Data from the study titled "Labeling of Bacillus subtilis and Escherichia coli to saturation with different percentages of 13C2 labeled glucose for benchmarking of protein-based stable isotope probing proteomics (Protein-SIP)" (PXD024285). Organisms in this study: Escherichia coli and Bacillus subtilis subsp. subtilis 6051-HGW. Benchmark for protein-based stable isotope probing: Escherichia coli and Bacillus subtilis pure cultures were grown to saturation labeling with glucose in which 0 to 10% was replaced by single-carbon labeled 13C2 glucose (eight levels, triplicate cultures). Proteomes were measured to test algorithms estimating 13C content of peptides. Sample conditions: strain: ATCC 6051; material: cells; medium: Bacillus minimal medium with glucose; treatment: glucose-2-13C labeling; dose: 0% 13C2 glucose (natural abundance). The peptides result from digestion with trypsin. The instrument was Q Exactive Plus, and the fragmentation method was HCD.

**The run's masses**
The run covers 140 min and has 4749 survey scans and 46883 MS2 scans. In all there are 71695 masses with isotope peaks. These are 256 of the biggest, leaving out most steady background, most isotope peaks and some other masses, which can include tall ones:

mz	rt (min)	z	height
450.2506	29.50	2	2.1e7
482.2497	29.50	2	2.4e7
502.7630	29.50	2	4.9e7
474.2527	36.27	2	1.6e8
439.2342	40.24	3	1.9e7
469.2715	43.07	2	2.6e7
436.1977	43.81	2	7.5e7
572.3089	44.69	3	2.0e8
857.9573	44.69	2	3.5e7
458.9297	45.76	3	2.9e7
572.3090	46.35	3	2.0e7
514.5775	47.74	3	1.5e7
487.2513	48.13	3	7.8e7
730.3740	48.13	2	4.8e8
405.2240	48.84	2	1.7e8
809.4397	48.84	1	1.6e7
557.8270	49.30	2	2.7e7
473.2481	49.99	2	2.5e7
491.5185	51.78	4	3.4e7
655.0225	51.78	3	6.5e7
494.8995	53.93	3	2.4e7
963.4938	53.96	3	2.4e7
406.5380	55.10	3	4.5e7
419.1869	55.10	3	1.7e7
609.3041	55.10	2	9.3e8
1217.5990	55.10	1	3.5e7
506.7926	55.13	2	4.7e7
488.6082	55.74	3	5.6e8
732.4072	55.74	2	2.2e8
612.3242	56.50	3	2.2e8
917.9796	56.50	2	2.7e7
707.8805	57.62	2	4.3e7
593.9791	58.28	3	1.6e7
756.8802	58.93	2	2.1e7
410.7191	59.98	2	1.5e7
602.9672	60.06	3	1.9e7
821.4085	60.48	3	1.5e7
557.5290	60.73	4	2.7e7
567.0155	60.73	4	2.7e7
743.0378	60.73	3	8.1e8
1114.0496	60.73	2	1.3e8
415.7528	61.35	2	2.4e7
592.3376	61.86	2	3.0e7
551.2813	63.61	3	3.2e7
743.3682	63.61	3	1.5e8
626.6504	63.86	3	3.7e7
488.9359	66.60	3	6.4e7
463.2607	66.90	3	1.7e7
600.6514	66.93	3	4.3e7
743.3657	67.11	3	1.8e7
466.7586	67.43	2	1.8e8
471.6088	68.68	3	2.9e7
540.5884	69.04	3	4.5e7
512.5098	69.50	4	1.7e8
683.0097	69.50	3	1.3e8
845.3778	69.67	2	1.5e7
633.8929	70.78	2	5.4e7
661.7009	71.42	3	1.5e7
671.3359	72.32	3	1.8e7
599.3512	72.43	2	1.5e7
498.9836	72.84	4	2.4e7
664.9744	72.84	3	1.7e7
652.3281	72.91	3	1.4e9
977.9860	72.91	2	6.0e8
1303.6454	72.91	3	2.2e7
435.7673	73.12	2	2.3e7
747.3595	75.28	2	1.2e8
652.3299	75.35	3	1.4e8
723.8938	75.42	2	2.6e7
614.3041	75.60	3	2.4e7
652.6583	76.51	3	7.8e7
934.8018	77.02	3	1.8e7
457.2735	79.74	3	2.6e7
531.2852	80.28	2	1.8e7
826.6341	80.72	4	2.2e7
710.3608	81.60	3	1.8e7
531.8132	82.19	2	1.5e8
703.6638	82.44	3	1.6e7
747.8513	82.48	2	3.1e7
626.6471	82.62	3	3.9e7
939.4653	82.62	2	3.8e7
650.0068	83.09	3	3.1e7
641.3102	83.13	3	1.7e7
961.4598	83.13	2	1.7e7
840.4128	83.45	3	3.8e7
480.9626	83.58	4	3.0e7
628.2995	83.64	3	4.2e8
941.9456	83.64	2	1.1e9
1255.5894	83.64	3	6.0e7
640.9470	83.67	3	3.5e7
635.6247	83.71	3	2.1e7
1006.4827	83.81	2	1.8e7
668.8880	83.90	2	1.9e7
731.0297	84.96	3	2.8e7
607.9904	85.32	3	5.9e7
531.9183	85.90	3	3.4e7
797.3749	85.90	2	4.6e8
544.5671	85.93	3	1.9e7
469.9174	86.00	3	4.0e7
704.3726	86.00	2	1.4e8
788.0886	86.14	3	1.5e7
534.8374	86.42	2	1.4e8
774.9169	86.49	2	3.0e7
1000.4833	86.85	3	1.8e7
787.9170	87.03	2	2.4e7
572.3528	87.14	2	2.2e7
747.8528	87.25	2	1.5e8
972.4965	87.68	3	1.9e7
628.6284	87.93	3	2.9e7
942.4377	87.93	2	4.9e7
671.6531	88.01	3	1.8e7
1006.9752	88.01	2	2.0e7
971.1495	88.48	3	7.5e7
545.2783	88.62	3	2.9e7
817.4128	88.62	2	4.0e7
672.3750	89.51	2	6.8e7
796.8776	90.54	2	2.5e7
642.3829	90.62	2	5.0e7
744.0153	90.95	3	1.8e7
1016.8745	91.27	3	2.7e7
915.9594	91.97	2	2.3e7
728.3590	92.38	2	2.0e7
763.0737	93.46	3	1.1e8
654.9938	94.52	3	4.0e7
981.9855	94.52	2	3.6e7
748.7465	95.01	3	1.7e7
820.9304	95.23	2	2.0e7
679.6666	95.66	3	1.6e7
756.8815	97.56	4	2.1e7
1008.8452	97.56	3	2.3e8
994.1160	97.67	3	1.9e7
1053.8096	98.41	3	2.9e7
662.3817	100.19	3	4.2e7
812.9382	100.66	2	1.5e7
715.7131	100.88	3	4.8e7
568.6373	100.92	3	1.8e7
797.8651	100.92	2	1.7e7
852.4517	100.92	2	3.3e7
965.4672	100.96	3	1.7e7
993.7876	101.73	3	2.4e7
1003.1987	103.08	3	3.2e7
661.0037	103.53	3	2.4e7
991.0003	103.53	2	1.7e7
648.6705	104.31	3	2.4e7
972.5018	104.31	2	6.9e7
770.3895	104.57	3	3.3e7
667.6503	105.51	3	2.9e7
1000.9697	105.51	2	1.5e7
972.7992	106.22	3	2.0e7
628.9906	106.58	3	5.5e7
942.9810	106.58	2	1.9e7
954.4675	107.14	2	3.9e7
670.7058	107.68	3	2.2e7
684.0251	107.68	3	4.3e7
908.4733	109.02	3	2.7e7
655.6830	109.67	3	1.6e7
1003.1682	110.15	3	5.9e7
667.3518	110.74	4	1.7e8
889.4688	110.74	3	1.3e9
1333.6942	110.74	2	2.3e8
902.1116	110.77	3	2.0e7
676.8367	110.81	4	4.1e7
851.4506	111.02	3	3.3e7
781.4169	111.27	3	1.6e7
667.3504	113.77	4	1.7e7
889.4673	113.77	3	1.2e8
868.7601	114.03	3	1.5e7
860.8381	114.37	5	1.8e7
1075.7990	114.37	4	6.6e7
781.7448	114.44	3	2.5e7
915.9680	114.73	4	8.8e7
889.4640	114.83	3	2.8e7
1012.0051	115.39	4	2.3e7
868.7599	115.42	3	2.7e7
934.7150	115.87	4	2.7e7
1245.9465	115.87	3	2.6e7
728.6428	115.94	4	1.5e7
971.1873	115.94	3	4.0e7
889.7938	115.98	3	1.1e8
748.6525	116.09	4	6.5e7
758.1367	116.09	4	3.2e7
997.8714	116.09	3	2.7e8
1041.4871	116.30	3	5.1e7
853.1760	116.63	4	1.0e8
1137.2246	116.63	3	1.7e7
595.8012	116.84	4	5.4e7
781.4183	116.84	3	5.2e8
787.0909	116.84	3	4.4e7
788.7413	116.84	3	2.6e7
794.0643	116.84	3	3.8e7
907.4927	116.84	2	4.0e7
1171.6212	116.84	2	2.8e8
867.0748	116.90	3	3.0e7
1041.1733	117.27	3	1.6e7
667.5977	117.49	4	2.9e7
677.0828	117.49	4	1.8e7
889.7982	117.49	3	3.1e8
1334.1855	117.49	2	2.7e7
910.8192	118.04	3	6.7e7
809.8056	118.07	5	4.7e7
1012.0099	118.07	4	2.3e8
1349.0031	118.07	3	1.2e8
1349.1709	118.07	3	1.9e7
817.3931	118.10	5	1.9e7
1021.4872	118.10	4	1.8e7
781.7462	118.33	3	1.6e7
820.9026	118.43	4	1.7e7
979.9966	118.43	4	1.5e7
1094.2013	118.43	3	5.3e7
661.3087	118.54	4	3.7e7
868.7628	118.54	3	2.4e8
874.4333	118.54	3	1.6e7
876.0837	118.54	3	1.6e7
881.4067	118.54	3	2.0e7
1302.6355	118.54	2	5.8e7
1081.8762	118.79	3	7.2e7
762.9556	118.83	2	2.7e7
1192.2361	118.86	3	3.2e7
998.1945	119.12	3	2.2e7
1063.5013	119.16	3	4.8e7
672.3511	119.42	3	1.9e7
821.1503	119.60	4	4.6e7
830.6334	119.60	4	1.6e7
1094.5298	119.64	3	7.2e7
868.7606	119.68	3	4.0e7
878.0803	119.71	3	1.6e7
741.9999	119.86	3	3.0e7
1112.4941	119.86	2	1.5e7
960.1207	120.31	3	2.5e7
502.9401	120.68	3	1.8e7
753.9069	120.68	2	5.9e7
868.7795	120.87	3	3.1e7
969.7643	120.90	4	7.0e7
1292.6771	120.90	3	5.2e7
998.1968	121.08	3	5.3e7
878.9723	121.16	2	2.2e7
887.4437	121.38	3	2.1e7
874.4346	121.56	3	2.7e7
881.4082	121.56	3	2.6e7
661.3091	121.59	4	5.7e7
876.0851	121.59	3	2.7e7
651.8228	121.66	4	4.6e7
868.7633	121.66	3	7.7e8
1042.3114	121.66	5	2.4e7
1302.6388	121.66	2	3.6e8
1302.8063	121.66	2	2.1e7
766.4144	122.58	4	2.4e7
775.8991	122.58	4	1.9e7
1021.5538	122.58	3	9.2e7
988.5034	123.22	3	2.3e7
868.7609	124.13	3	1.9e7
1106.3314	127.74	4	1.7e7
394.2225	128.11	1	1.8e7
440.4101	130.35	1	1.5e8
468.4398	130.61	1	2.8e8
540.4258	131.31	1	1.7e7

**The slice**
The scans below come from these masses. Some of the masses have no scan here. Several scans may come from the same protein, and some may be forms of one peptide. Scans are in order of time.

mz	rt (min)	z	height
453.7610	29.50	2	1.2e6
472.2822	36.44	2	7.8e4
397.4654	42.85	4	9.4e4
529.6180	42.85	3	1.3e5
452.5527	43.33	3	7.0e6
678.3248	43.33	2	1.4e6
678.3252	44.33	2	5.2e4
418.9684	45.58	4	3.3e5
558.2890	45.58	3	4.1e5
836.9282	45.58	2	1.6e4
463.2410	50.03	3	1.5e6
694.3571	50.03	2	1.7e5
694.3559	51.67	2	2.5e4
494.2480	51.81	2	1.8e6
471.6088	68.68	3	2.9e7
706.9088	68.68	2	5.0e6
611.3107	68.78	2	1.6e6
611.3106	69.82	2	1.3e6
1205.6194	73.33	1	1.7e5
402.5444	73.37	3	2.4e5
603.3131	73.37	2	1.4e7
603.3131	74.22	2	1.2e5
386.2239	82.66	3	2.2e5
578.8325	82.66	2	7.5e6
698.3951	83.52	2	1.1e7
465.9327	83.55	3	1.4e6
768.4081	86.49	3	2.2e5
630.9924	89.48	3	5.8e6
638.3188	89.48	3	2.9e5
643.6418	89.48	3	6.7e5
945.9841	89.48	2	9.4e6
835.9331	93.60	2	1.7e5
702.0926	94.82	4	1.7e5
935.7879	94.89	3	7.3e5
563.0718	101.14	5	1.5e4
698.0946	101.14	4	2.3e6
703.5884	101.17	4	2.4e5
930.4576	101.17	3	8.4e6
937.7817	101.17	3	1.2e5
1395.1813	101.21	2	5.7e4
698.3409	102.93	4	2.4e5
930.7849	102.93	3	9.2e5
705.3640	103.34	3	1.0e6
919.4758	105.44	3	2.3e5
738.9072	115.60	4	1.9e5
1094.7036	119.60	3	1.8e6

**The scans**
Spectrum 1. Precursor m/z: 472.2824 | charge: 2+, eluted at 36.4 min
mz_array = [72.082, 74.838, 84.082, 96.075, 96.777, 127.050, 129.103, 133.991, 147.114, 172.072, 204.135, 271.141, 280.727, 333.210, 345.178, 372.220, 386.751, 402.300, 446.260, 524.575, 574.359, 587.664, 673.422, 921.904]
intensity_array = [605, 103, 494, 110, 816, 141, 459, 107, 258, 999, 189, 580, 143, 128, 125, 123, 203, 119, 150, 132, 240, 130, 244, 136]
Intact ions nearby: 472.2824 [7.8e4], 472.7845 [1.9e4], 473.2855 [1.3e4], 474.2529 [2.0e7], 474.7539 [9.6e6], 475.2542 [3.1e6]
Best candidate: GNVVKEIGK
How sure: firm, 99%
Labelled peaks:
- imm(V), 72.082
- imm(K-NH3), 84.082
- y1-H2O, 129.103
- y1, 147.114
- b2, 172.072
- y2, 204.135
- b3, 271.141
- y7++, 386.751
- y4, 446.260
- y5, 574.359
- y6, 673.422

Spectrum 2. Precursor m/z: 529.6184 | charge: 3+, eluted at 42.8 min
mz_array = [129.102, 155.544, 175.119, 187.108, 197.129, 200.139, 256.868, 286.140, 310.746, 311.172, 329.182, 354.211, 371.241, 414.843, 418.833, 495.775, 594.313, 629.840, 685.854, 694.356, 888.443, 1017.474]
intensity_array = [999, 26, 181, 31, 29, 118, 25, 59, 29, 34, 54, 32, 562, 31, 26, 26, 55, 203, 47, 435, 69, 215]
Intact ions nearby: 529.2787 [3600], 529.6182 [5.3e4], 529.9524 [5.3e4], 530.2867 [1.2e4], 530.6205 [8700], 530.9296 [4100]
Best candidate: AKEAQGVNRFDPVR
How sure: good, 90%
Labelled peaks:
- y1, 175.119
- internal PV, 197.129
- b2, 200.139
- b3-H2O, 311.172
- b3, 329.182
- y3-NH3, 354.211
- y3, 371.241
- y10++, 594.313
- y11++, 629.840
- y12++, 694.356

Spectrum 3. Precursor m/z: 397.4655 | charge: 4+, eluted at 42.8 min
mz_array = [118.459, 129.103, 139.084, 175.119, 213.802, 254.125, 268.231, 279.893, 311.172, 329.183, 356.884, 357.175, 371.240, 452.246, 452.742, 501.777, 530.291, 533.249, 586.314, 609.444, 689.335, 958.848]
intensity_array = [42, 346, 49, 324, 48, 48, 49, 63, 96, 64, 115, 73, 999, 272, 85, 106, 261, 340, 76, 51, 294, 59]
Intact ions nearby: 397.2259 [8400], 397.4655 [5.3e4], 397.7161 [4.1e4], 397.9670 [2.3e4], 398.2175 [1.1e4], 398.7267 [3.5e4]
The same neutral mass as scan 2, at another charge and at about the same time. Recurring here: scan 2's b3, y1 and y3.
Best candidate: AKEAQGVNRFDPVR
How sure: good, 90%
Labelled peaks:
- y1, 175.119
- b3-H2O, 311.172
- b3, 329.183
- y3, 371.240
- y7++, 452.246
- y8++, 501.777
- y9++, 530.291
- internal NRFD, 533.249

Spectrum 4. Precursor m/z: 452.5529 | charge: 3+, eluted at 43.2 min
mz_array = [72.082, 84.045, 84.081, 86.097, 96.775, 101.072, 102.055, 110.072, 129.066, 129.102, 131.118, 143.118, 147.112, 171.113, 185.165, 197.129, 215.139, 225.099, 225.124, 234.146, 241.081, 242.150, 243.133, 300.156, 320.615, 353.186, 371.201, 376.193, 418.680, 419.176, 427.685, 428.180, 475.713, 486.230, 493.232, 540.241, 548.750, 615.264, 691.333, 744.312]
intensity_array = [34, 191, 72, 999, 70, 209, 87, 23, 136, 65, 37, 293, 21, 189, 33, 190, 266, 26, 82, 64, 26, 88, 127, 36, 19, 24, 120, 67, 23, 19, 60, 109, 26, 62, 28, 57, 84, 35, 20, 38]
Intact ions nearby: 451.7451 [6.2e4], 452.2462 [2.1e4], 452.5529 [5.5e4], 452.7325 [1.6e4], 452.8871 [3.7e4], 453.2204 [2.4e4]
Best candidate: AGLELQEEDHSK
How sure: firm, 99%
Labelled peaks:
- imm(E-H2O), 84.045
- imm(K-NH3), 84.081
- imm(L/I), 86.097
- a2, 101.072
- imm(E), 102.055
- imm(H), 110.072
- b2, 129.066
- y1-H2O, 129.102
- internal GL-CO, 143.118
- y1, 147.112
- internal GL, 171.113
- internal LE-CO, 215.139
- internal HS, 225.099
- internal LE-H2O, 225.124
- y2, 234.146
- b3, 242.150
- internal LE, 243.133
- internal GLE, 300.156
- b4-H2O, 353.186
- y3, 371.201
- y7-H2O++, 427.685
- y7-NH3++, 428.180
- y4, 486.230
- y8++, 493.232
- y9-H2O++, 548.750
- y5, 615.264
- y6, 744.312

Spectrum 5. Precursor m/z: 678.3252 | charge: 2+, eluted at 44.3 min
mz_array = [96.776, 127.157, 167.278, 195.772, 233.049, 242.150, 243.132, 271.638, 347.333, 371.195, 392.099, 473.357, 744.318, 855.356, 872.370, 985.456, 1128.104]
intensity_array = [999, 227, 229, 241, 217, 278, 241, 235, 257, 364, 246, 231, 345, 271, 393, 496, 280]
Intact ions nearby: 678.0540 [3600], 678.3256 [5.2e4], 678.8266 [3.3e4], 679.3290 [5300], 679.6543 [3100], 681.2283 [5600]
Best candidate: AGLELQEEDHSK
How sure: good, 90%
Labelled peaks:
- b3, 242.150
- b4, 371.195
- y6, 744.318
- y7-NH3, 855.356
- y7, 872.370
- b9, 985.456

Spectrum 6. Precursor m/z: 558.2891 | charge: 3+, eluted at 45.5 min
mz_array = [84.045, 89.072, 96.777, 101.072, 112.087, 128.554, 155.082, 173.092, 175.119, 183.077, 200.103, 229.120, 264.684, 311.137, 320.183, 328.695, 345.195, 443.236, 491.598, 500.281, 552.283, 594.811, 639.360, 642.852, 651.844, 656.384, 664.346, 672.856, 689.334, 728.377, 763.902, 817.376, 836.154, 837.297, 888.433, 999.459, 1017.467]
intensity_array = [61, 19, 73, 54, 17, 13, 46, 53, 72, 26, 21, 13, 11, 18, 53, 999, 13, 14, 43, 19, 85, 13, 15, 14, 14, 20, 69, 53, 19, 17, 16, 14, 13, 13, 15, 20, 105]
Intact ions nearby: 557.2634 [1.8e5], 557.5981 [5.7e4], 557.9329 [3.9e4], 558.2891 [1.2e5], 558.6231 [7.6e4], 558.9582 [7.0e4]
Best candidate: EAQGVNRFDPVRER
How sure: good, 90%
Labelled peaks:
- imm(E-H2O), 84.045
- imm(Q), 101.072
- imm(R-NH3), 112.087
- a2, 173.092
- y1, 175.119
- b2-H2O, 183.077
- internal AQ, 200.103
- b3-H2O, 311.137
- y5-NH3++, 320.183
- y5++, 328.695
- y3-NH3, 443.236
- p-H2O+++, 552.283
- y9++, 594.811
- y5-NH3, 639.360
- y5, 656.384
- y11-NH3++, 664.346
- y11++, 672.856
- y12-NH3++, 728.377
- y13-NH3++, 763.902
- b9-H2O, 999.459
- b9, 1017.467

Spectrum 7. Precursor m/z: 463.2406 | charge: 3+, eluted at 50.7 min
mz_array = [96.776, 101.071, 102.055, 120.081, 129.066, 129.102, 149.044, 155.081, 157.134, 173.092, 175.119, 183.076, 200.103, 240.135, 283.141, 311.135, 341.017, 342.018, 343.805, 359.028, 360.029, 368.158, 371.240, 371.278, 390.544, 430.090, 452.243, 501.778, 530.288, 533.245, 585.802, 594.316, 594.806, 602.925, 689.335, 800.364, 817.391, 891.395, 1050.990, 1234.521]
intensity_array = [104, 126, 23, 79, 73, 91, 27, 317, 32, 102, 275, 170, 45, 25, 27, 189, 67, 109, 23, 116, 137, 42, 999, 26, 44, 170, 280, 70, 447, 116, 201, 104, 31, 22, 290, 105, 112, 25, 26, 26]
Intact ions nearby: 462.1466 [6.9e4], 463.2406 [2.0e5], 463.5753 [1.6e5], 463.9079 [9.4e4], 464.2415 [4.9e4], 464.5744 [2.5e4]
Relative to scan 3, this peptide measures about 199.13 Da lighter. Recurring here: scan 3's y1, y3, y7++, y8++ and y9++.
Best candidate: EAQGVNRFDPVR
How sure: firm, 99%
Labelled peaks:
- imm(Q), 101.071
- a1, 102.055
- imm(F), 120.081
- a2, 173.092
- y1, 175.119
- b2-H2O, 183.076
- internal AQ, 200.103
- b3-H2O, 311.135
- b4-H2O, 368.158
- y3, 371.240
- y7++, 452.243
- y8++, 501.778
- y9++, 530.288
- internal NRFD, 533.245
- y10-NH3++, 585.802
- y10++, 594.316

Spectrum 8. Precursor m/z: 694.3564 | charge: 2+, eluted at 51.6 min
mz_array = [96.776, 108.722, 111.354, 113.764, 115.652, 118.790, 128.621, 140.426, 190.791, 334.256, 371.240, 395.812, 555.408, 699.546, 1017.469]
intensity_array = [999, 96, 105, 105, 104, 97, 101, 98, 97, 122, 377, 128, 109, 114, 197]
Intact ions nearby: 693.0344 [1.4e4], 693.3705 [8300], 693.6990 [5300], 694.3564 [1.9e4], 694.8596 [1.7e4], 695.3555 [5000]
Best candidate: EAQGVNRFDPVR
How sure: tentative, 60%
Labelled peaks:
- y3, 371.240
- b9, 1017.469

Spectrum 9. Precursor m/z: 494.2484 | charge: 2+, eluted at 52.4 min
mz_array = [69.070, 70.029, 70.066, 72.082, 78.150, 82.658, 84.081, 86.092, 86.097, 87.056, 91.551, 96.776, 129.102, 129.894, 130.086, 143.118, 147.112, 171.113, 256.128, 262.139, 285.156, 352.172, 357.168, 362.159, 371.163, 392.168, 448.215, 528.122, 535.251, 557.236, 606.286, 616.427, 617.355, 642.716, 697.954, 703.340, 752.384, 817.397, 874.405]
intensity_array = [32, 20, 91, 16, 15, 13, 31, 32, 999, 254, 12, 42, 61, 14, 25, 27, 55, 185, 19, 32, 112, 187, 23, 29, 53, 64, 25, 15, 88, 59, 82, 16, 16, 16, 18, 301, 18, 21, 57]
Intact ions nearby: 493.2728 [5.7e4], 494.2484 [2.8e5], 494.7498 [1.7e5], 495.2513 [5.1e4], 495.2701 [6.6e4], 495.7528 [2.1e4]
Best candidate: IGNPASWDK
How sure: firm, 99%
Labelled peaks:
- imm(P), 70.066
- imm(K-NH3), 84.081
- imm(L/I), 86.097
- imm(N), 87.056
- y1-H2O, 129.102
- y1-NH3, 130.086
- a2, 143.118
- y1, 147.112
- b2, 171.113
- internal PAS, 256.128
- y2, 262.139
- b3, 285.156
- y6++, 352.172
- y3, 448.215
- y4, 535.251
- internal PASWD, 557.236
- y5, 606.286
- y6, 703.340
- y8, 874.405

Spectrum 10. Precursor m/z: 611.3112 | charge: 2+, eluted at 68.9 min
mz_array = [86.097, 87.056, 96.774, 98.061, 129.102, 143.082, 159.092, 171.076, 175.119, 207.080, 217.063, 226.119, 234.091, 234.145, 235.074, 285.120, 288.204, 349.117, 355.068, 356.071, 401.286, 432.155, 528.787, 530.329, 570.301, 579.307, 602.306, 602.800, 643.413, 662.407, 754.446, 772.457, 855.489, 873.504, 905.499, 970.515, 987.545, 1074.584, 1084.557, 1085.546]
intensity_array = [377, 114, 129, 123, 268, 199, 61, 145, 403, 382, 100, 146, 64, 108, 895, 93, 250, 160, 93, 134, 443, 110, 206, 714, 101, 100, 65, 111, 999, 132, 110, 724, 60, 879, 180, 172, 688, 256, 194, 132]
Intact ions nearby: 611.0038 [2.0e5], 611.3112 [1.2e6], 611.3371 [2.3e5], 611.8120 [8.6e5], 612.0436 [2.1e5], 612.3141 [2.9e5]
Best candidate: M[Oxidation]SNTELELLR
How sure: firm, 99%
Labelled peaks:
- imm(L/I), 86.097
- imm(N), 87.056
- b2-CH4SO, 171.076
- y1, 175.119
- a2, 207.080
- b2-H2O, 217.063
- b2, 235.074
- b3-CH4SO, 285.120
- y2, 288.204
- b3, 349.117
- y3, 401.286
- b4-H2O, 432.155
- y9-H2O++, 528.787
- y4, 530.329
- p-CH4SO++, 579.307
- p-H2O++, 602.306
- p-NH3++, 602.800
- y5, 643.413
- y6-H2O, 754.446
- y6, 772.457
- y7-H2O, 855.489
- y7, 873.504
- y8-NH3, 970.515
- y8, 987.545
- y9, 1074.584

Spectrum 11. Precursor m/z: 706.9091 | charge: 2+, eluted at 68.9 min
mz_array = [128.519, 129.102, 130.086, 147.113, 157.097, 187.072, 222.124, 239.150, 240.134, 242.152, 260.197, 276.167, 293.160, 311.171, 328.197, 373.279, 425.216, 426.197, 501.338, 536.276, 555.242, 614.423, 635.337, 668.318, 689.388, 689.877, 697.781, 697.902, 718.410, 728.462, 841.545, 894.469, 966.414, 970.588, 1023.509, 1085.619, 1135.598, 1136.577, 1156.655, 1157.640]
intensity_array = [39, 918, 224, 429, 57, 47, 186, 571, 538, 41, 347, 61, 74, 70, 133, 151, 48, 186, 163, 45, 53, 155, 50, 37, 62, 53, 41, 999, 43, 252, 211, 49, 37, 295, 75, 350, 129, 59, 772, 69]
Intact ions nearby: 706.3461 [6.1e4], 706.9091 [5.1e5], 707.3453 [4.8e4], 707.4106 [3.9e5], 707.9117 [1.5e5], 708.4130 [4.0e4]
Best candidate: QKADELNLQILK
How sure: firm, 99%
Labelled peaks:
- y1-H2O, 129.102
- y1-NH3, 130.086
- y1, 147.113
- internal AD, 187.072
- b2-H2O, 239.150
- b2-NH3, 240.134
- y2, 260.197
- b3-NH3, 311.171
- b3, 328.197
- y3, 373.279
- b4-H2O, 425.216
- b4-NH3, 426.197
- y4, 501.338
- b5-NH3, 555.242
- y5, 614.423
- b6-NH3, 668.318
- p-H2O++, 697.902
- y6, 728.462
- y7, 841.545
- b8-H2O, 894.469
- y8, 970.588
- b9-NH3, 1023.509
- y9, 1085.619
- b10-H2O, 1135.598
- y10, 1156.655

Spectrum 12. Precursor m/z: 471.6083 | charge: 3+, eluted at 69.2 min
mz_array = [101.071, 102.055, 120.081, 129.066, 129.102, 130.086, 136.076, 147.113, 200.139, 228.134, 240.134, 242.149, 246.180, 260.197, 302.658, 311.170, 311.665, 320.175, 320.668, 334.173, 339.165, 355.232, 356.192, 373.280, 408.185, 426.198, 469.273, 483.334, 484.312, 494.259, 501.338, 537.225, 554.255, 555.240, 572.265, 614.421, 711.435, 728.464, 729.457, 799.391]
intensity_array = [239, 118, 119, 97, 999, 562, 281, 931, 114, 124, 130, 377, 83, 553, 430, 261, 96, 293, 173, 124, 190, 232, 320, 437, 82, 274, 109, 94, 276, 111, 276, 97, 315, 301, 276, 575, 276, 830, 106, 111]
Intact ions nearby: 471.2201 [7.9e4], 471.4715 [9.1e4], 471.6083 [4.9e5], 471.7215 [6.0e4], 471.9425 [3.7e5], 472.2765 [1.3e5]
The same neutral mass as scan 11, in a different charge state and at about the same time. Shared peaks include that scan's y1, y2, y3, y4, y5 and y6.
Best candidate: QKADELNLQILK
How sure: firm, 99%
Labelled peaks:
- a1, 101.071
- imm(E), 102.055
- y1-H2O, 129.102
- y1-NH3, 130.086
- y1, 147.113
- internal KA, 200.139
- internal LN, 228.134
- b2-NH3, 240.134
- internal LQ, 242.149
- y2, 260.197
- b3-NH3, 311.170
- b6-H2O++, 334.173
- internal LQI, 355.232
- internal NLQ, 356.192
- y3, 373.280
- b4-NH3, 426.198
- internal LNLQ, 469.273
- y4-NH3, 484.312
- y4, 501.338
- b5-H2O, 554.255
- b5-NH3, 555.240
- b5, 572.265
- y5, 614.421
- y6-NH3, 711.435
- y6, 728.464
- b7, 799.391

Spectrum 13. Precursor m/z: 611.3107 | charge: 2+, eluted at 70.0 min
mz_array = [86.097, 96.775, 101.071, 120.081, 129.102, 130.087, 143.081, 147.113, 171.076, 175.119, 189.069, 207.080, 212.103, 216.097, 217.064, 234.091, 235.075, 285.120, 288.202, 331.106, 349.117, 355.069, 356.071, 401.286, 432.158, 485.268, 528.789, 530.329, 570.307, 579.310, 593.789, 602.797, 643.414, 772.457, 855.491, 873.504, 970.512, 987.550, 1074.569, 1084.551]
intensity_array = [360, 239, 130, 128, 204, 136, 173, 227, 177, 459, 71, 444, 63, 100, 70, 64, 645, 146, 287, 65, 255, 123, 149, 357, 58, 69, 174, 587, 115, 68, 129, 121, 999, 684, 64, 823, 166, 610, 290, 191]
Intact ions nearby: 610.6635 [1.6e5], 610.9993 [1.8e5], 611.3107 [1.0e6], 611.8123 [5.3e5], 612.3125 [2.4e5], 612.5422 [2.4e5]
Same precursor as scan 10. Shared peaks include that scan's y2, y3, y4, y5, y6, y7, y8 and y9.
Best candidate: M[Oxidation]SNTELELLR
How sure: firm, 99%
Labelled peaks:
- imm(L/I), 86.097
- b2-CH4SO, 171.076
- y1, 175.119
- a2, 207.080
- internal NT, 216.097
- b2-H2O, 217.064
- b2, 235.075
- b3-CH4SO, 285.120
- y2, 288.202
- b3-H2O, 331.106
- b3, 349.117
- y3, 401.286
- b4-H2O, 432.158
- y8-H2O++, 485.268
- y9-H2O++, 528.789
- y4, 530.329
- p-CH4SO++, 579.310
- p-NH3++, 602.797
- y5, 643.414
- y6, 772.457
- y7-H2O, 855.491
- y7, 873.504
- y8-NH3, 970.512
- y8, 987.550
- y9, 1074.569

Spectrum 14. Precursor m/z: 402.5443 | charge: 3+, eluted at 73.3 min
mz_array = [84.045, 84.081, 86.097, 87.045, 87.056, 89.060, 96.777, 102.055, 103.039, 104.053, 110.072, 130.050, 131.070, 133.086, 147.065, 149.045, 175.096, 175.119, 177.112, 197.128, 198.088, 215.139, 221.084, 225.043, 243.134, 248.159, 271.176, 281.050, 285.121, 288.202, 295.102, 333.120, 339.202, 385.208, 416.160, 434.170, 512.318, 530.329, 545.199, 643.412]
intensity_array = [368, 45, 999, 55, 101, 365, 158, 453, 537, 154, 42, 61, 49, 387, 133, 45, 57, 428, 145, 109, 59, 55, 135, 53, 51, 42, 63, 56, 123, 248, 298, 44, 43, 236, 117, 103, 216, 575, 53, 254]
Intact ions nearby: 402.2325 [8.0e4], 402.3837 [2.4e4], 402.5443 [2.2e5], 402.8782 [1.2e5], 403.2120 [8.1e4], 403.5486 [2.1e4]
Against scan 13, this peptide measures about 16.00 Da lighter. The peaks in common include scan 13's y1, y2, y4 and y5. Moved by the same mass: scan 13's b3 to 333.120.
Best candidate: MSNTELELLR
How sure: firm, 99%
Labelled peaks:
- imm(E-H2O), 84.045
- imm(L/I), 86.097
- imm(N), 87.056
- imm(E), 102.055
- imm(M), 104.053
- y1, 175.119
- internal EL-CO, 215.139
- internal EL, 243.134
- y2-NH3, 271.176
- y2, 288.202
- b3, 333.120
- b4-H2O, 416.160
- b4, 434.170
- y4-H2O, 512.318
- y4, 530.329
- b5-H2O, 545.199
- y5, 643.412

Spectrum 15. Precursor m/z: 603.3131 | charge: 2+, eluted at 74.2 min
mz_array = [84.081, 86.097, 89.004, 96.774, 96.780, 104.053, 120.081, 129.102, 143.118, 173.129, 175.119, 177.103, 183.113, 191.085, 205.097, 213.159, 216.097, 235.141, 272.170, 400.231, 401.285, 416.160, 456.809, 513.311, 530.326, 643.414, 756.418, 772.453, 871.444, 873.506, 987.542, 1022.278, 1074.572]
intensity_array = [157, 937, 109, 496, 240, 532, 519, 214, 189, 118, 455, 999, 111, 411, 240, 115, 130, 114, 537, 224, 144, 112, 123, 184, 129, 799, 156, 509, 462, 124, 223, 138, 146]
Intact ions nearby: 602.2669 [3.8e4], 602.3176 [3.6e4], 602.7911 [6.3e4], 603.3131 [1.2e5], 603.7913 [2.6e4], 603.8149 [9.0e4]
Same neutral mass as scan 14, at another charge. Shared peaks include scan 14's y1, y4 and y5.
Best candidate: MSNTELELLR
How sure: firm, 99%
Labelled peaks:
- imm(L/I), 86.097
- imm(M), 104.053
- y1, 175.119
- a2, 191.085
- internal NT, 216.097
- y3, 401.285
- b4-H2O, 416.160
- y4, 530.326
- y5, 643.414
- y6, 772.453
- y7, 873.506
- y8, 987.542
- y9, 1074.572

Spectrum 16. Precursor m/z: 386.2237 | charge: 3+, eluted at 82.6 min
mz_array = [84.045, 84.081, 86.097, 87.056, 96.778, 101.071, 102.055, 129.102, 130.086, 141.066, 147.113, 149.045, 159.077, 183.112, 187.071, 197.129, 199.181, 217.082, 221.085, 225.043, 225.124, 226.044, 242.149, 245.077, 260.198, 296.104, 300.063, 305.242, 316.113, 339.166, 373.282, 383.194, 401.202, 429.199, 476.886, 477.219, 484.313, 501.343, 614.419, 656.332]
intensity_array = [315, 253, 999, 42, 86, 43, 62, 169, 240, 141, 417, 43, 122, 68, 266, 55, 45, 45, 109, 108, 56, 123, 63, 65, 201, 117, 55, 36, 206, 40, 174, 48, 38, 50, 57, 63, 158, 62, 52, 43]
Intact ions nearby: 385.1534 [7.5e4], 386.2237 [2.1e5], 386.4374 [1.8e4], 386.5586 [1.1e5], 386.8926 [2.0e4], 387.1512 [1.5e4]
Relative to scan 12, this peptide measures about 256.15 Da lighter. Shared peaks include that scan's y1, y2, y3, y4 and y5. Shifted by that mass: that scan's b5 to 316.113 (b3 here).
Best candidate: ADELNLQILK
How sure: firm, 99%
Labelled peaks:
- imm(E-H2O), 84.045
- imm(K-NH3), 84.081
- imm(L/I), 86.097
- imm(N), 87.056
- imm(Q), 101.071
- imm(E), 102.055
- y1-H2O, 129.102
- y1-NH3, 130.086
- y1, 147.113
- a2, 159.077
- b2, 187.071
- internal DE-CO, 217.082
- internal LQ, 242.149
- internal DE, 245.077
- y2, 260.198
- b3, 316.113
- y3, 373.282
- a4, 401.202
- b4, 429.199
- y4-NH3, 484.313
- y4, 501.343
- y5, 614.419
- b6, 656.332

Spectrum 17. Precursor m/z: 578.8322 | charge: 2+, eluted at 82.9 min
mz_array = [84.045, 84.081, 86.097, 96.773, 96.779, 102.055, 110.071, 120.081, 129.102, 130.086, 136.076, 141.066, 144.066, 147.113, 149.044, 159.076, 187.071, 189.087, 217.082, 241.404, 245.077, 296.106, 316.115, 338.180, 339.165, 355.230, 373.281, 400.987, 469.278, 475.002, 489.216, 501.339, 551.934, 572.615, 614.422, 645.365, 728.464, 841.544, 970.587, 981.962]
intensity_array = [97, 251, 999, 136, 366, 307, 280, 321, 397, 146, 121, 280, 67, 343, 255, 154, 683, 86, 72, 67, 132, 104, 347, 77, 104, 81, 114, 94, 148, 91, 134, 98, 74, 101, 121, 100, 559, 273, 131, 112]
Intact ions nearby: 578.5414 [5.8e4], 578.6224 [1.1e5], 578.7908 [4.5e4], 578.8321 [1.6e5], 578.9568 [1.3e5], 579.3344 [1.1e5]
The same neutral mass as scan 16, in a different charge state and at about the same time. Shared peaks include that scan's b2, b3, y1, y3, y4 and y5.
Best candidate: ADELNLQILK
How sure: firm, 99%
Labelled peaks:
- imm(E-H2O), 84.045
- imm(K-NH3), 84.081
- imm(L/I), 86.097
- imm(E), 102.055
- y1-H2O, 129.102
- y1-NH3, 130.086
- y1, 147.113
- a2, 159.076
- b2, 187.071
- internal DE-CO, 217.082
- internal DE, 245.077
- b3, 316.115
- internal LQI, 355.230
- y3, 373.281
- internal LNLQ, 469.278
- y4, 501.339
- y5, 614.422
- y6, 728.464
- y7, 841.544
- y8, 970.587

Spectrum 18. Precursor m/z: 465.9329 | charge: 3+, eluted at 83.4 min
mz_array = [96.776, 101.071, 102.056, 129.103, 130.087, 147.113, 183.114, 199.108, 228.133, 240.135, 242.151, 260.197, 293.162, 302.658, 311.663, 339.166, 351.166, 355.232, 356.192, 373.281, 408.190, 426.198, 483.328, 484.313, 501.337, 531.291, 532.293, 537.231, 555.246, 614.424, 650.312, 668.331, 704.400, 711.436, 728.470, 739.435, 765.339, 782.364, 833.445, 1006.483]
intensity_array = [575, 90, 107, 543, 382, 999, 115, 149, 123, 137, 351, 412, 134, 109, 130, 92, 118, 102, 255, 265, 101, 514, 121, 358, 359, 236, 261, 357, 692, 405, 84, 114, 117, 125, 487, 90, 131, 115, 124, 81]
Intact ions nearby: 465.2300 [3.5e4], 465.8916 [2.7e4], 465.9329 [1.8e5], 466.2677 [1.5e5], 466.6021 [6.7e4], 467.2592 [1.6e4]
Relative to scan 12, this peptide measures about 17.03 Da lighter. The peaks in common include that scan's y1, y2, y3, y4, y5 and y6. Moved by the same mass: scan 12's b5 to 555.246, b7 to 782.364.
Best candidate: [Gln->pyro-Glu]-QKADELNLQILK
How sure: firm, 99%
Labelled peaks:
- imm(Q), 101.071
- imm(E), 102.056
- y1-H2O, 129.103
- y1-NH3, 130.087
- y1, 147.113
- internal LN, 228.133
- b2, 240.135
- internal LQ, 242.151
- y2, 260.197
- b3-H2O, 293.162
- internal LQI, 355.232
- internal NLQ, 356.192
- y3, 373.281
- b4-H2O, 408.190
- b4, 426.198
- y4-H2O, 483.328
- y4-NH3, 484.313
- y4, 501.337
- b5-H2O, 537.231
- b5, 555.246
- y5, 614.424
- b6-H2O, 650.312
- b6, 668.331
- y6-NH3, 711.436
- y6, 728.470
- b7-NH3, 765.339
- b7, 782.364
- b9-NH3, 1006.483

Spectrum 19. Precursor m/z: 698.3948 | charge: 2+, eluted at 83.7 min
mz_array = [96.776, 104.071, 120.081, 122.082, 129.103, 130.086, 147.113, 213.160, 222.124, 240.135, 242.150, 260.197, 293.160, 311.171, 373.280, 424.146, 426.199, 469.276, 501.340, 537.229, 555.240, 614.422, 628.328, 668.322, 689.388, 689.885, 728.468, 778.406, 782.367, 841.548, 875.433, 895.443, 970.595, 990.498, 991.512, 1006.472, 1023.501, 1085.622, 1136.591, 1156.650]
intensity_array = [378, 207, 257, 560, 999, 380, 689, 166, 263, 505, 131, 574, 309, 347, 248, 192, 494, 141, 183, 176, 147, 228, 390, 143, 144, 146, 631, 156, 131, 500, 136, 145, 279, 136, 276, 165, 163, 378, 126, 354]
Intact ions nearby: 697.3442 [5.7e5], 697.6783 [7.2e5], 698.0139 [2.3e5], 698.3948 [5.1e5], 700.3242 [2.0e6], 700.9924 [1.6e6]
Same neutral mass as scan 18, at another charge and at about the same time. The peaks in common include scan 18's b6, b7, y1, y2, y3, y4, y5 and y6.
Best candidate: [Gln->pyro-Glu]-QKADELNLQILK
How sure: firm, 99%
Labelled peaks:
- y1-H2O, 129.103
- y1-NH3, 130.086
- y1, 147.113
- b2-H2O, 222.124
- b2, 240.135
- internal LQ, 242.150
- y2, 260.197
- b3-H2O, 293.160
- b3, 311.171
- y3, 373.280
- b4, 426.199
- internal LNLQ, 469.276
- y4, 501.340
- b5-H2O, 537.229
- b5, 555.240
- y5, 614.422
- b6, 668.322
- p-H2O++, 689.388
- p-NH3++, 689.885
- y6, 728.468
- b7, 782.367
- y7, 841.548
- b8, 895.443
- y8, 970.595
- b9-NH3, 1006.472
- b9, 1023.501
- y9, 1085.622
- b10, 1136.591
- y10, 1156.650

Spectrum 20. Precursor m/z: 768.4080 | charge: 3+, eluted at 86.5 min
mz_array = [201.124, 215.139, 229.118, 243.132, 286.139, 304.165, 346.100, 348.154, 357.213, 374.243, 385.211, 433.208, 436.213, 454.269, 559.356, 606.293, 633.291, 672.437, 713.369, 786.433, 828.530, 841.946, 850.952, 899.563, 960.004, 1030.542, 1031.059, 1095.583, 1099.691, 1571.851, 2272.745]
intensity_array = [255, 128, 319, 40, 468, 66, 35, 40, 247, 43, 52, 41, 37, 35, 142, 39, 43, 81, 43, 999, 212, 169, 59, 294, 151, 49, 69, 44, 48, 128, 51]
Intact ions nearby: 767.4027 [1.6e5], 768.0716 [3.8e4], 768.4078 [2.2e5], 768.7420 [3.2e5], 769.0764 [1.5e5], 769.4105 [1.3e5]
Best candidate: VEGVFAEPGSC[Carbamidomethyl]ASIAGVLK[Carbamidomethyl]QVK
How sure: good, 90%
Labelled peaks:
- a2, 201.124
- b2, 229.118
- b3, 286.139
- internal GVF, 304.165
- internal FAE, 348.154
- y3-NH3, 357.213
- y3, 374.243
- b4, 385.211
- internal EGVF, 433.208
- y4, 559.356
- y5, 672.437
- y15++, 786.433
- y7, 828.530
- y16-H2O++, 841.946
- y16++, 850.952
- y8, 899.563
- y18++, 960.004
- y10, 1099.691
- y15, 1571.851

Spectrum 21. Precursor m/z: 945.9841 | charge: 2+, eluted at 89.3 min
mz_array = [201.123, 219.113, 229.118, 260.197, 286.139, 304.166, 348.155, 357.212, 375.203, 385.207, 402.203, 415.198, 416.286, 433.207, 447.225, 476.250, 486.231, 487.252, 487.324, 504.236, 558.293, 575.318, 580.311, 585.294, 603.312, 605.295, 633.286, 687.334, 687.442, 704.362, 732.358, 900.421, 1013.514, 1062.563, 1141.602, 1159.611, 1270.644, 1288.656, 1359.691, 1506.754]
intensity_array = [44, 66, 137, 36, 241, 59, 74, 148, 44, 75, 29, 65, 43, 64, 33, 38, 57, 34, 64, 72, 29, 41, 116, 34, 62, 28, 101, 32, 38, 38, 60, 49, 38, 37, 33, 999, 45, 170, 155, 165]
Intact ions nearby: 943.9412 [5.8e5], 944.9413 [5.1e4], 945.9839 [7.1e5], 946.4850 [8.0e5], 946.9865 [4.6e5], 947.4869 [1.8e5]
Compared with scan 20, the neutral mass is about 412.25 Da lighter. The peaks in common include scan 20's b2, b3 and b4. Shifted by that mass, divided by the ion's charge: that scan's y7 to 416.286 (y4 here), y8 to 487.324 (y5 here), y10 to 687.442 (y7 here), y15 to 1159.611 (y12 here), y15++ to 580.311 (y12++ here).
Best candidate: VEGVFAEPGSC[Carbamidomethyl]ASIAGVLK
How sure: firm, 99%
Labelled peaks:
- a2, 201.123
- internal FA, 219.113
- b2, 229.118
- y2, 260.197
- b3, 286.139
- internal GVF, 304.166
- internal FAE, 348.155
- a4, 357.212
- internal GVFA, 375.203
- b4, 385.207
- y4, 416.286
- internal EGVF, 433.207
- internal VFAE, 447.225
- y5, 487.324
- a6, 575.318
- y12++, 580.311
- b6, 603.312
- y7, 687.442
- a7, 704.362
- b7, 732.358
- y11, 1062.563
- y12-H2O, 1141.602
- y12, 1159.611
- y13-H2O, 1270.644
- y13, 1288.656
- y14, 1359.691
- y15, 1506.754

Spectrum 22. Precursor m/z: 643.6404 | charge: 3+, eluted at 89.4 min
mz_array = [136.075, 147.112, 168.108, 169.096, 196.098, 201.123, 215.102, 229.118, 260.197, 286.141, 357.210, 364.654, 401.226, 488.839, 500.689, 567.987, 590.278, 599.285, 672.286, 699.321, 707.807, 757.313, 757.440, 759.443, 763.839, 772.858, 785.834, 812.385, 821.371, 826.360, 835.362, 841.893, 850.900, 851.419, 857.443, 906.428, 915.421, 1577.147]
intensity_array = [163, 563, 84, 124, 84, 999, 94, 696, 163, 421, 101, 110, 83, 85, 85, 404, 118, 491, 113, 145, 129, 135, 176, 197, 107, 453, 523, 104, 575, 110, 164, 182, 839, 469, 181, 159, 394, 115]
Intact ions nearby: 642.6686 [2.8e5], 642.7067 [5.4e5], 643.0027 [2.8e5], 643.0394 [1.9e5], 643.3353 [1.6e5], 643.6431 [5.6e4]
Best candidate: VEGVFAEPGSC[Carbamidomethyl]ASIAGVLK + a calcium ion in place of two protons (+37.947 Da) (site open)
How sure: tentative, 40%
Labelled peaks:
- y1, 147.112
- a2, 201.123
- b2, 229.118
- y2, 260.197
- b3, 286.141
- y14++, 699.321
- y15++, 772.858
- y17-H2O++, 841.893
- y17++, 850.900
- y18-H2O++, 906.428
- y18++, 915.421

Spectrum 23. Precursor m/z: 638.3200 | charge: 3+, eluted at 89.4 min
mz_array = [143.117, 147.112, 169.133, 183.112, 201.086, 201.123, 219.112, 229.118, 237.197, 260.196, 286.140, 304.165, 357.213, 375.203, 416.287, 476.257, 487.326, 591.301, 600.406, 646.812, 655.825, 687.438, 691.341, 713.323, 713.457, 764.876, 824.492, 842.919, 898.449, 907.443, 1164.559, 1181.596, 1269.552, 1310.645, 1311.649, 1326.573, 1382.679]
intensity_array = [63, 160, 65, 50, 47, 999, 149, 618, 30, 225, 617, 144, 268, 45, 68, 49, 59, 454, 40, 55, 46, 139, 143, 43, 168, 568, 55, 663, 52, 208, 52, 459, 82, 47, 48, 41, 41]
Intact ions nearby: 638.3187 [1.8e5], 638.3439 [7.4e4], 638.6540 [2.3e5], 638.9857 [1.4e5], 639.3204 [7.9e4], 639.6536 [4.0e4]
Best candidate: not identified

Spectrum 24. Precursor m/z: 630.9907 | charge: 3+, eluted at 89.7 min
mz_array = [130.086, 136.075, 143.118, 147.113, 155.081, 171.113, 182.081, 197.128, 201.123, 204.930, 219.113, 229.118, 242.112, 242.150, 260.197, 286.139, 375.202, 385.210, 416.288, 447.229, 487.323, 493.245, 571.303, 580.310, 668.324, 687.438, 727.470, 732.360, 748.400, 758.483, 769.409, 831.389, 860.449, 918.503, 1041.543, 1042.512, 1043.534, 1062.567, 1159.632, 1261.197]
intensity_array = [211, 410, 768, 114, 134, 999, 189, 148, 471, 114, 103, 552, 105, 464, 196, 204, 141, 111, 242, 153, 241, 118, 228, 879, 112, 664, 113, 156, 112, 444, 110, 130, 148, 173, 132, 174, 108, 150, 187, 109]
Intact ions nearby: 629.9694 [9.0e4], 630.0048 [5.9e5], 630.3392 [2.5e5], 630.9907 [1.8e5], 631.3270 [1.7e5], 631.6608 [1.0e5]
The same neutral mass as scan 21, at another charge and at about the same time. Recurring here: scan 21's b7, y2, y4, y5, y7, y11, y12 and y12++.
Best candidate: VEGVFAEPGSC[Carbamidomethyl]ASIAGVLK
How sure: firm, 99%
Labelled peaks:
- y1-NH3, 130.086
- y1, 147.113
- internal PG, 155.081
- a2, 201.123
- internal FA, 219.113
- b2, 229.118
- internal PGS, 242.112
- internal IAG, 242.150
- y2, 260.197
- b3, 286.139
- internal GVFA, 375.202
- b4, 385.210
- y4, 416.288
- y5, 487.323
- y12-H2O++, 571.303
- y12++, 580.310
- y7, 687.438
- b7, 732.360
- y8, 758.483
- y9, 918.503
- y11, 1062.567
- y12, 1159.632

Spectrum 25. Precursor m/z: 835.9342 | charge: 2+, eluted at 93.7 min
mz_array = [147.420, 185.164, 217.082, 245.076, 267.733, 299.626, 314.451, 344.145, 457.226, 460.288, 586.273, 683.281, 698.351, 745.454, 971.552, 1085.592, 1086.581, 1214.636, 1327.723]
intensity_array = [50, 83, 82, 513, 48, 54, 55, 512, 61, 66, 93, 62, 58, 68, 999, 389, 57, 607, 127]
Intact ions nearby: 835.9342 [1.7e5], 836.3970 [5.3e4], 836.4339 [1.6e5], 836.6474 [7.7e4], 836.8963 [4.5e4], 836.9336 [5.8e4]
Best candidate: N[Deamidated]EVIENPETIATAIR
How sure: good, 95%
Labelled peaks:
- a2, 217.082
- b2, 245.076
- b3, 344.145
- b4, 457.226
- y4, 460.288
- b5, 586.273
- b6-NH3, 683.281
- y7, 745.454
- y9, 971.552
- y10, 1085.592
- y11, 1214.636
- y12, 1327.723

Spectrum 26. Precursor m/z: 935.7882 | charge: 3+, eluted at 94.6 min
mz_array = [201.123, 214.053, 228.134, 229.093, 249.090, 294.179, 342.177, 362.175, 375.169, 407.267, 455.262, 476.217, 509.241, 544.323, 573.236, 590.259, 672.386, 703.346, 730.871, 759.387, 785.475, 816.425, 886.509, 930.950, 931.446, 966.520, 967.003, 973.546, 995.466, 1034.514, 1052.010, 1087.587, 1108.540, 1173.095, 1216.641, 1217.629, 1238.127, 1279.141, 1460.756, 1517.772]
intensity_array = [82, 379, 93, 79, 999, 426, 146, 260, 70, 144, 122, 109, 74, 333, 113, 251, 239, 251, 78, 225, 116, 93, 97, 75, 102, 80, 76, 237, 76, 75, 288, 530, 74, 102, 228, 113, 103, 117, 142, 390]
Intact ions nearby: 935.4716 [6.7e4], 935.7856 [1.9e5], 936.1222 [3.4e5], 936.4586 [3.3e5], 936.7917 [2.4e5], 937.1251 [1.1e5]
Best candidate: TM[Oxidation]LNNIIENNDGPFENSTIQHIFK
How sure: firm, 99%
Labelled peaks:
- internal LN, 228.134
- internal NN, 229.093
- b2, 249.090
- y2, 294.179
- internal LNN, 342.177
- b3, 362.175
- internal M[Oxidation]LN, 375.169
- y3, 407.267
- internal LNNI, 455.262
- b4, 476.217
- y4, 544.323
- b5-NH3, 573.236
- b5, 590.259
- y5, 672.386
- b6, 703.346
- y12++, 730.871
- y13++, 759.387
- y6, 785.475
- b7, 816.425
- y7, 886.509
- y16++, 930.950
- y16++ M+1, 931.446
- y8, 973.546
- y17++, 995.466
- y18++, 1052.010
- y9, 1087.587
- y19++, 1108.540
- y10, 1216.641
- y22++, 1279.141
- y12, 1460.756
- y13, 1517.772

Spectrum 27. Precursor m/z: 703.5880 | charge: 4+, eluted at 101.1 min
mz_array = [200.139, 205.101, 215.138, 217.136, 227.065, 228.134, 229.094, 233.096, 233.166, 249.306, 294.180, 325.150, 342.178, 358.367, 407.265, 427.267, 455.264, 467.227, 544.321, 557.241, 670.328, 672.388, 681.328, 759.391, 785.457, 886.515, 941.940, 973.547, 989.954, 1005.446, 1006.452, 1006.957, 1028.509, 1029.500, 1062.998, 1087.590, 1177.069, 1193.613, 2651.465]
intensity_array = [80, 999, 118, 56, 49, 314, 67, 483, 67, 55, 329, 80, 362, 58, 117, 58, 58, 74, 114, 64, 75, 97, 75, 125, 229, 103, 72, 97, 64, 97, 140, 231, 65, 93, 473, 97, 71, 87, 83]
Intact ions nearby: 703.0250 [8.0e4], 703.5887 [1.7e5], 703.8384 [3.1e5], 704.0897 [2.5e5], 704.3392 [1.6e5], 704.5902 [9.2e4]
Against scan 26, this peptide measures about 5.98 Da heavier. Recurring here: that scan's y3, y4, y5, y6, y7, y8, y9 and y13++.
Best candidate: TMLNNIIENNDGPFENSTIQHIFK, carrying a sodium ion in place of a proton (+21.982 Da) at an undetermined site
How sure: good, 90%
Labelled peaks:
- internal LN-CO, 200.139
- a2, 205.101
- internal TI, 215.138
- internal LN, 228.134
- internal NN, 229.094
- b2, 233.096
- y2, 294.180
- internal LNN, 342.178
- y3, 407.265
- internal LNNI, 455.264
- y4, 544.321
- b5-NH3, 557.241
- b6-NH3, 670.328
- y5, 672.388
- y13++, 759.391
- y6, 785.457
- y7, 886.515
- y16++, 941.940
- y8, 973.547
- y17++, 1006.452
- y17++ M+1, 1006.957
- y18++, 1062.998
- y9, 1087.590

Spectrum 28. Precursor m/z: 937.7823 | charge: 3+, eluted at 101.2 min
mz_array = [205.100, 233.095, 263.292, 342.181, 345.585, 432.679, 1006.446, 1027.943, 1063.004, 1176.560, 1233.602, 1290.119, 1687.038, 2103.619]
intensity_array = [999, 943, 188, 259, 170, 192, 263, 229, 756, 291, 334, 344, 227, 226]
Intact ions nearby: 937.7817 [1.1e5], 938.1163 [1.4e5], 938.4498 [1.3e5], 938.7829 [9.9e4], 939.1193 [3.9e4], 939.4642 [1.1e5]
Best candidate: TMLNNIIENNDGPFENSTIQHIFK with a sodium ion in place of a proton (+21.982 Da); the site is not settled
How sure: tentative, 40%
Labelled peaks:
- a2, 205.100
- b2, 233.095
- y17++, 1006.446
- y18++, 1063.004
- y20++, 1176.560
- y21++, 1233.602
- y22++, 1290.119

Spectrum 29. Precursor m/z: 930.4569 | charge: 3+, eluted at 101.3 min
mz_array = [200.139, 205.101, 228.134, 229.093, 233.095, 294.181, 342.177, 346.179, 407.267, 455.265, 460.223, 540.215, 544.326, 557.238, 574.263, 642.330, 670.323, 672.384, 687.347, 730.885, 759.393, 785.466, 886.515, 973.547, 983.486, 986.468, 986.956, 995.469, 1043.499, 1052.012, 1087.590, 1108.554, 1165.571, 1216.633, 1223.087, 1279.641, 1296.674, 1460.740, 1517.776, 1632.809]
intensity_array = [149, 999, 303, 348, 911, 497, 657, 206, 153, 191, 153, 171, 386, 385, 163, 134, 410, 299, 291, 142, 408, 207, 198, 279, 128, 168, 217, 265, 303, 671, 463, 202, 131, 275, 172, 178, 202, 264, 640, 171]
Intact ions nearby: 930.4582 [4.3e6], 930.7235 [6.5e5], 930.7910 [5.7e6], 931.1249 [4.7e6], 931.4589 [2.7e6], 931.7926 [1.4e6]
Against scan 26, this peptide measures about 15.99 Da lighter. The peaks in common include scan 26's y9, y10, y12++, y13, y13++, y17++, y18++ and y19++. Shifted by that mass: scan 26's b2 to 233.095, b3 to 346.179, b4 to 460.223, b5 to 574.263, b6 to 687.347.
Best candidate: TMLNNIIENNDGPFENSTIQHIFK
How sure: firm, 99%
Labelled peaks:
- internal LN-CO, 200.139
- a2, 205.101
- internal LN, 228.134
- internal NN, 229.093
- b2, 233.095
- y2, 294.181
- internal LNN, 342.177
- b3, 346.179
- y3, 407.267
- internal LNNI, 455.265
- b4, 460.223
- y4, 544.326
- b5-NH3, 557.238
- b5, 574.263
- b6-NH3, 670.323
- y5, 672.384
- b6, 687.347
- y12++, 730.885
- y13++, 759.393
- y6, 785.466
- y7, 886.515
- y8, 973.547
- y17-H2O++, 986.468
- y17-NH3++, 986.956
- y17++, 995.469
- y18++, 1052.012
- y9, 1087.590
- y19++, 1108.554
- y20++, 1165.571
- y10, 1216.633
- y13, 1517.776
- y14, 1632.809

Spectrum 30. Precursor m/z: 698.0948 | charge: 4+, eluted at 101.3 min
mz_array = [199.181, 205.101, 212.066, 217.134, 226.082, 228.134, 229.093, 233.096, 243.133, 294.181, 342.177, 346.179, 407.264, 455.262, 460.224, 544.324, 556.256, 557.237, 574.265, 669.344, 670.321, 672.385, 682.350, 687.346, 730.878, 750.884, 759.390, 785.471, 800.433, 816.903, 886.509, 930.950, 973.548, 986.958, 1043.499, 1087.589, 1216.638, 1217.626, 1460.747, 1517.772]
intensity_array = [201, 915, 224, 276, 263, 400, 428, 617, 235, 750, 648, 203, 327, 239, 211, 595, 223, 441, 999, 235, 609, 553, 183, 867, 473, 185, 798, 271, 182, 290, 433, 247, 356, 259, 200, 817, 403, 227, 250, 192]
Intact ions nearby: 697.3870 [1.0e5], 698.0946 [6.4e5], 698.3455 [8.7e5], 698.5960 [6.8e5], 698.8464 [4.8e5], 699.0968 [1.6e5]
The same neutral mass as scan 29, in a different charge state and at about the same time. Shared peaks include scan 29's y6, y7, y8, y9, y10, y12++, y13 and y13++.
Best candidate: TMLNNIIENNDGPFENSTIQHIFK
How sure: firm, 99%
Labelled peaks:
- a2, 205.101
- internal LN, 228.134
- internal NN, 229.093
- b2, 233.096
- internal IE, 243.133
- y2, 294.181
- internal LNN, 342.177
- b3, 346.179
- y3, 407.264
- internal LNNI, 455.262
- b4, 460.224
- y4, 544.324
- b5-H2O, 556.256
- b5-NH3, 557.237
- b5, 574.265
- b6-H2O, 669.344
- b6-NH3, 670.321
- y5, 672.385
- y11++, 682.350
- b6, 687.346
- y12++, 730.878
- y13-NH3++, 750.884
- y13++, 759.390
- y6, 785.471
- b7, 800.433
- y14++, 816.903
- y7, 886.509
- y16++, 930.950
- y8, 973.548
- y17-NH3++, 986.958
- b9, 1043.499
- y9, 1087.589
- y10, 1216.638
- y12, 1460.747
- y13, 1517.772

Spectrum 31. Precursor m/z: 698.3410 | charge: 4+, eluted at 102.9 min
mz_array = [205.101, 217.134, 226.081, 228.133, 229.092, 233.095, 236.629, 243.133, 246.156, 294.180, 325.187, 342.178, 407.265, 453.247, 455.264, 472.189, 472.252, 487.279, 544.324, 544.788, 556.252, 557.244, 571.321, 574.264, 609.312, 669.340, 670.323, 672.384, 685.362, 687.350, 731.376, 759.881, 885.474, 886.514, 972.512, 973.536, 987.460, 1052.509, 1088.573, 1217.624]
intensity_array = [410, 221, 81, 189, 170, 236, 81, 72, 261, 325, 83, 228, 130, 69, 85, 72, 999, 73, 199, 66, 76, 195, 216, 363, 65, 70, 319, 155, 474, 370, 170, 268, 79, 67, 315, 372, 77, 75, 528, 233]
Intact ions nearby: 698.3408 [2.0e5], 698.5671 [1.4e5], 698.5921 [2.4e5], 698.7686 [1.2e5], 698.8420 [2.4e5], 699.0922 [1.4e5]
Compared with scan 30, this peptide measures about 0.98 Da heavier. Shared peaks include scan 30's b5, b6, y2, y3, y4, y5, y7 and y8. Moved by the same mass, divided by the ion's charge: scan 30's y9 to 1088.573, y10 to 1217.624, y12++ to 731.376, y13++ to 759.881.
Best candidate: TMLNNIIENNDGPFEN[Deamidated]STIQHIFK
How sure: firm, 99%
Labelled peaks:
- a2, 205.101
- internal LN, 228.133
- internal NN, 229.092
- b2, 233.095
- internal IE, 243.133
- y2, 294.180
- y8+++, 325.187
- internal LNN, 342.178
- y3, 407.265
- internal LNNI, 455.264
- y8++, 487.279
- y4, 544.324
- y9++, 544.788
- b5-H2O, 556.252
- b5-NH3, 557.244
- b5, 574.264
- y10++, 609.312
- b6-H2O, 669.340
- b6-NH3, 670.323
- y5, 672.384
- b6, 687.350
- y12++, 731.376
- y13++, 759.881
- y7, 886.514
- y8, 973.536
- y18++, 1052.509
- y9, 1088.573
- y10, 1217.624

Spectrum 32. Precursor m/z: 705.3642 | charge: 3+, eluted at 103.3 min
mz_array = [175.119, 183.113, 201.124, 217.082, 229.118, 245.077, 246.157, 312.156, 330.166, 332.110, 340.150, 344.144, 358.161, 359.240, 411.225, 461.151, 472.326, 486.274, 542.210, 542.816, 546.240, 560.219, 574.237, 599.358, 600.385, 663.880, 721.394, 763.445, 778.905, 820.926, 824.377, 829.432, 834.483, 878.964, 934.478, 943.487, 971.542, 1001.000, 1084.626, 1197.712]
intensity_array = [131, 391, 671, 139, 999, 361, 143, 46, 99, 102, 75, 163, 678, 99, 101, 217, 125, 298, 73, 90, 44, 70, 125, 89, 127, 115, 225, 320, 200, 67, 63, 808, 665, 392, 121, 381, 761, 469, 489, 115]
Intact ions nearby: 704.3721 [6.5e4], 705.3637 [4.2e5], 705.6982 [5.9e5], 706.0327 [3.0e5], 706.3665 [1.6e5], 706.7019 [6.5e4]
Best candidate: IDEVTDDEILHAYQLIAR
How sure: firm, 99%
Labelled peaks:
- y1, 175.119
- a2, 201.124
- internal TD, 217.082
- b2, 229.118
- internal DE, 245.077
- y2, 246.157
- a3, 330.166
- internal TDD, 332.110
- b3-H2O, 340.150
- internal DEV, 344.144
- b3, 358.161
- y3, 359.240
- internal TDDE, 461.151
- y4, 472.326
- y8++, 486.274
- y9++, 542.816
- y10++, 599.358
- y5, 600.385
- y11++, 663.880
- y12++, 721.394
- y6, 763.445
- y13++, 778.905
- y14++, 829.432
- y7, 834.483
- y15++, 878.964
- y16-H2O++, 934.478
- y16++, 943.487
- y8, 971.542
- y17++, 1001.000
- y9, 1084.626
- y10, 1197.712

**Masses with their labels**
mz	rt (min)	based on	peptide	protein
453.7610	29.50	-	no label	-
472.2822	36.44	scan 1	GNVVKEIGK	aroA
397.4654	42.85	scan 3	AKEAQGVNRFDPVR	aroA
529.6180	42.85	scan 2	AKEAQGVNRFDPVR	aroA
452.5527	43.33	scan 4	AGLELQEEDHSK	aroA
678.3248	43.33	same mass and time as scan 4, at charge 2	AGLELQEEDHSK	aroA
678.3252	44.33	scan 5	AGLELQEEDHSK	aroA
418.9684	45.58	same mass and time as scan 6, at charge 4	EAQGVNRFDPVRER	aroA
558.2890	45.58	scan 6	EAQGVNRFDPVRER	aroA
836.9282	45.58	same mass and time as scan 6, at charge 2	EAQGVNRFDPVRER	aroA
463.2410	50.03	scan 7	EAQGVNRFDPVR	aroA
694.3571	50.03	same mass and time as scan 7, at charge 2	EAQGVNRFDPVR	aroA
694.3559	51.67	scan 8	EAQGVNRFDPVR (uncertain)	aroA, if the peptide is right
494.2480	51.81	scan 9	IGNPASWDK	thrC
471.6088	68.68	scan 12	QKADELNLQILK	aroA
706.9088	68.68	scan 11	QKADELNLQILK	aroA
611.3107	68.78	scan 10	M[Oxidation]SNTELELLR	aroA
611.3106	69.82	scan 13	M[Oxidation]SNTELELLR	aroA
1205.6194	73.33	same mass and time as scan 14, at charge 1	MSNTELELLR	aroA
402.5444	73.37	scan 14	MSNTELELLR	aroA
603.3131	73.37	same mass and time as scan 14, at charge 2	MSNTELELLR	aroA
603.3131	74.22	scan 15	MSNTELELLR	aroA
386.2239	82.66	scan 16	ADELNLQILK	aroA
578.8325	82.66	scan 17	ADELNLQILK	aroA
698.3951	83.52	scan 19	[Gln->pyro-Glu]-QKADELNLQILK	aroA
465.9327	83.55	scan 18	[Gln->pyro-Glu]-QKADELNLQILK	aroA
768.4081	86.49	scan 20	VEGVFAEPGSC[Carbamidomethyl]ASIAGVLK[Carbamidomethyl]QVK	thrC
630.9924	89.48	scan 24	VEGVFAEPGSC[Carbamidomethyl]ASIAGVLK	thrC
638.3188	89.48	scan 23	no label	-
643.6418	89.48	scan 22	VEGVFAEPGSC[Carbamidomethyl]ASIAGVLK and a calcium ion in place of two protons (+37.947 Da), position not fixed by the fragments (only a guess)	thrC, if the peptide is right
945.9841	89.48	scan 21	VEGVFAEPGSC[Carbamidomethyl]ASIAGVLK	thrC
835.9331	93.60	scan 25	N[Deamidated]EVIENPETIATAIR	thrC
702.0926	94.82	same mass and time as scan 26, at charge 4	TM[Oxidation]LNNIIENNDGPFENSTIQHIFK	aroA
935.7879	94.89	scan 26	TM[Oxidation]LNNIIENNDGPFENSTIQHIFK	aroA
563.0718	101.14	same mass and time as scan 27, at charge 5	TMLNNIIENNDGPFENSTIQHIFK and a sodium ion in place of a proton (+21.982 Da), position not fixed by the fragments	aroA
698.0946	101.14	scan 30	TMLNNIIENNDGPFENSTIQHIFK	aroA
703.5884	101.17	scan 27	TMLNNIIENNDGPFENSTIQHIFK, carrying a sodium ion in place of a proton (+21.982 Da) at an undetermined site	aroA
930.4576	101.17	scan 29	TMLNNIIENNDGPFENSTIQHIFK	aroA
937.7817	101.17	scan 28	TMLNNIIENNDGPFENSTIQHIFK + a sodium ion in place of a proton (+21.982 Da) (site open) (only a guess)	aroA, if the peptide is right
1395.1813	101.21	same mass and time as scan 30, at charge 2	TMLNNIIENNDGPFENSTIQHIFK	aroA
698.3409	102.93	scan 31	TMLNNIIENNDGPFEN[Deamidated]STIQHIFK	aroA
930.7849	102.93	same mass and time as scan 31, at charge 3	TMLNNIIENNDGPFEN[Deamidated]STIQHIFK	aroA
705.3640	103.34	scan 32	IDEVTDDEILHAYQLIAR	thrC
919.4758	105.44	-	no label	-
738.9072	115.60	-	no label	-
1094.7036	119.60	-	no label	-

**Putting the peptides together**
- Scans 1, 2, 3, 4, 5, 6, 7, 10, 11, 12, 13, 14, 15, 16, 17, 18, 19, 26, 27, 29, 30 and 31: 9 peptides of Protein AroA(G) (aroA, P39912). These scans cover residues 1-22, 28-76 and 81-92 of its 358 residues. Scans 8 and 28 may belong here too.
- Scans 9, 20, 21, 24, 25 and 32: 5 peptides of Threonine synthase (thrC, P04990). These scans cover residues 225-248 and 260-299 of its 352 residues. Scan 22 may belong here too.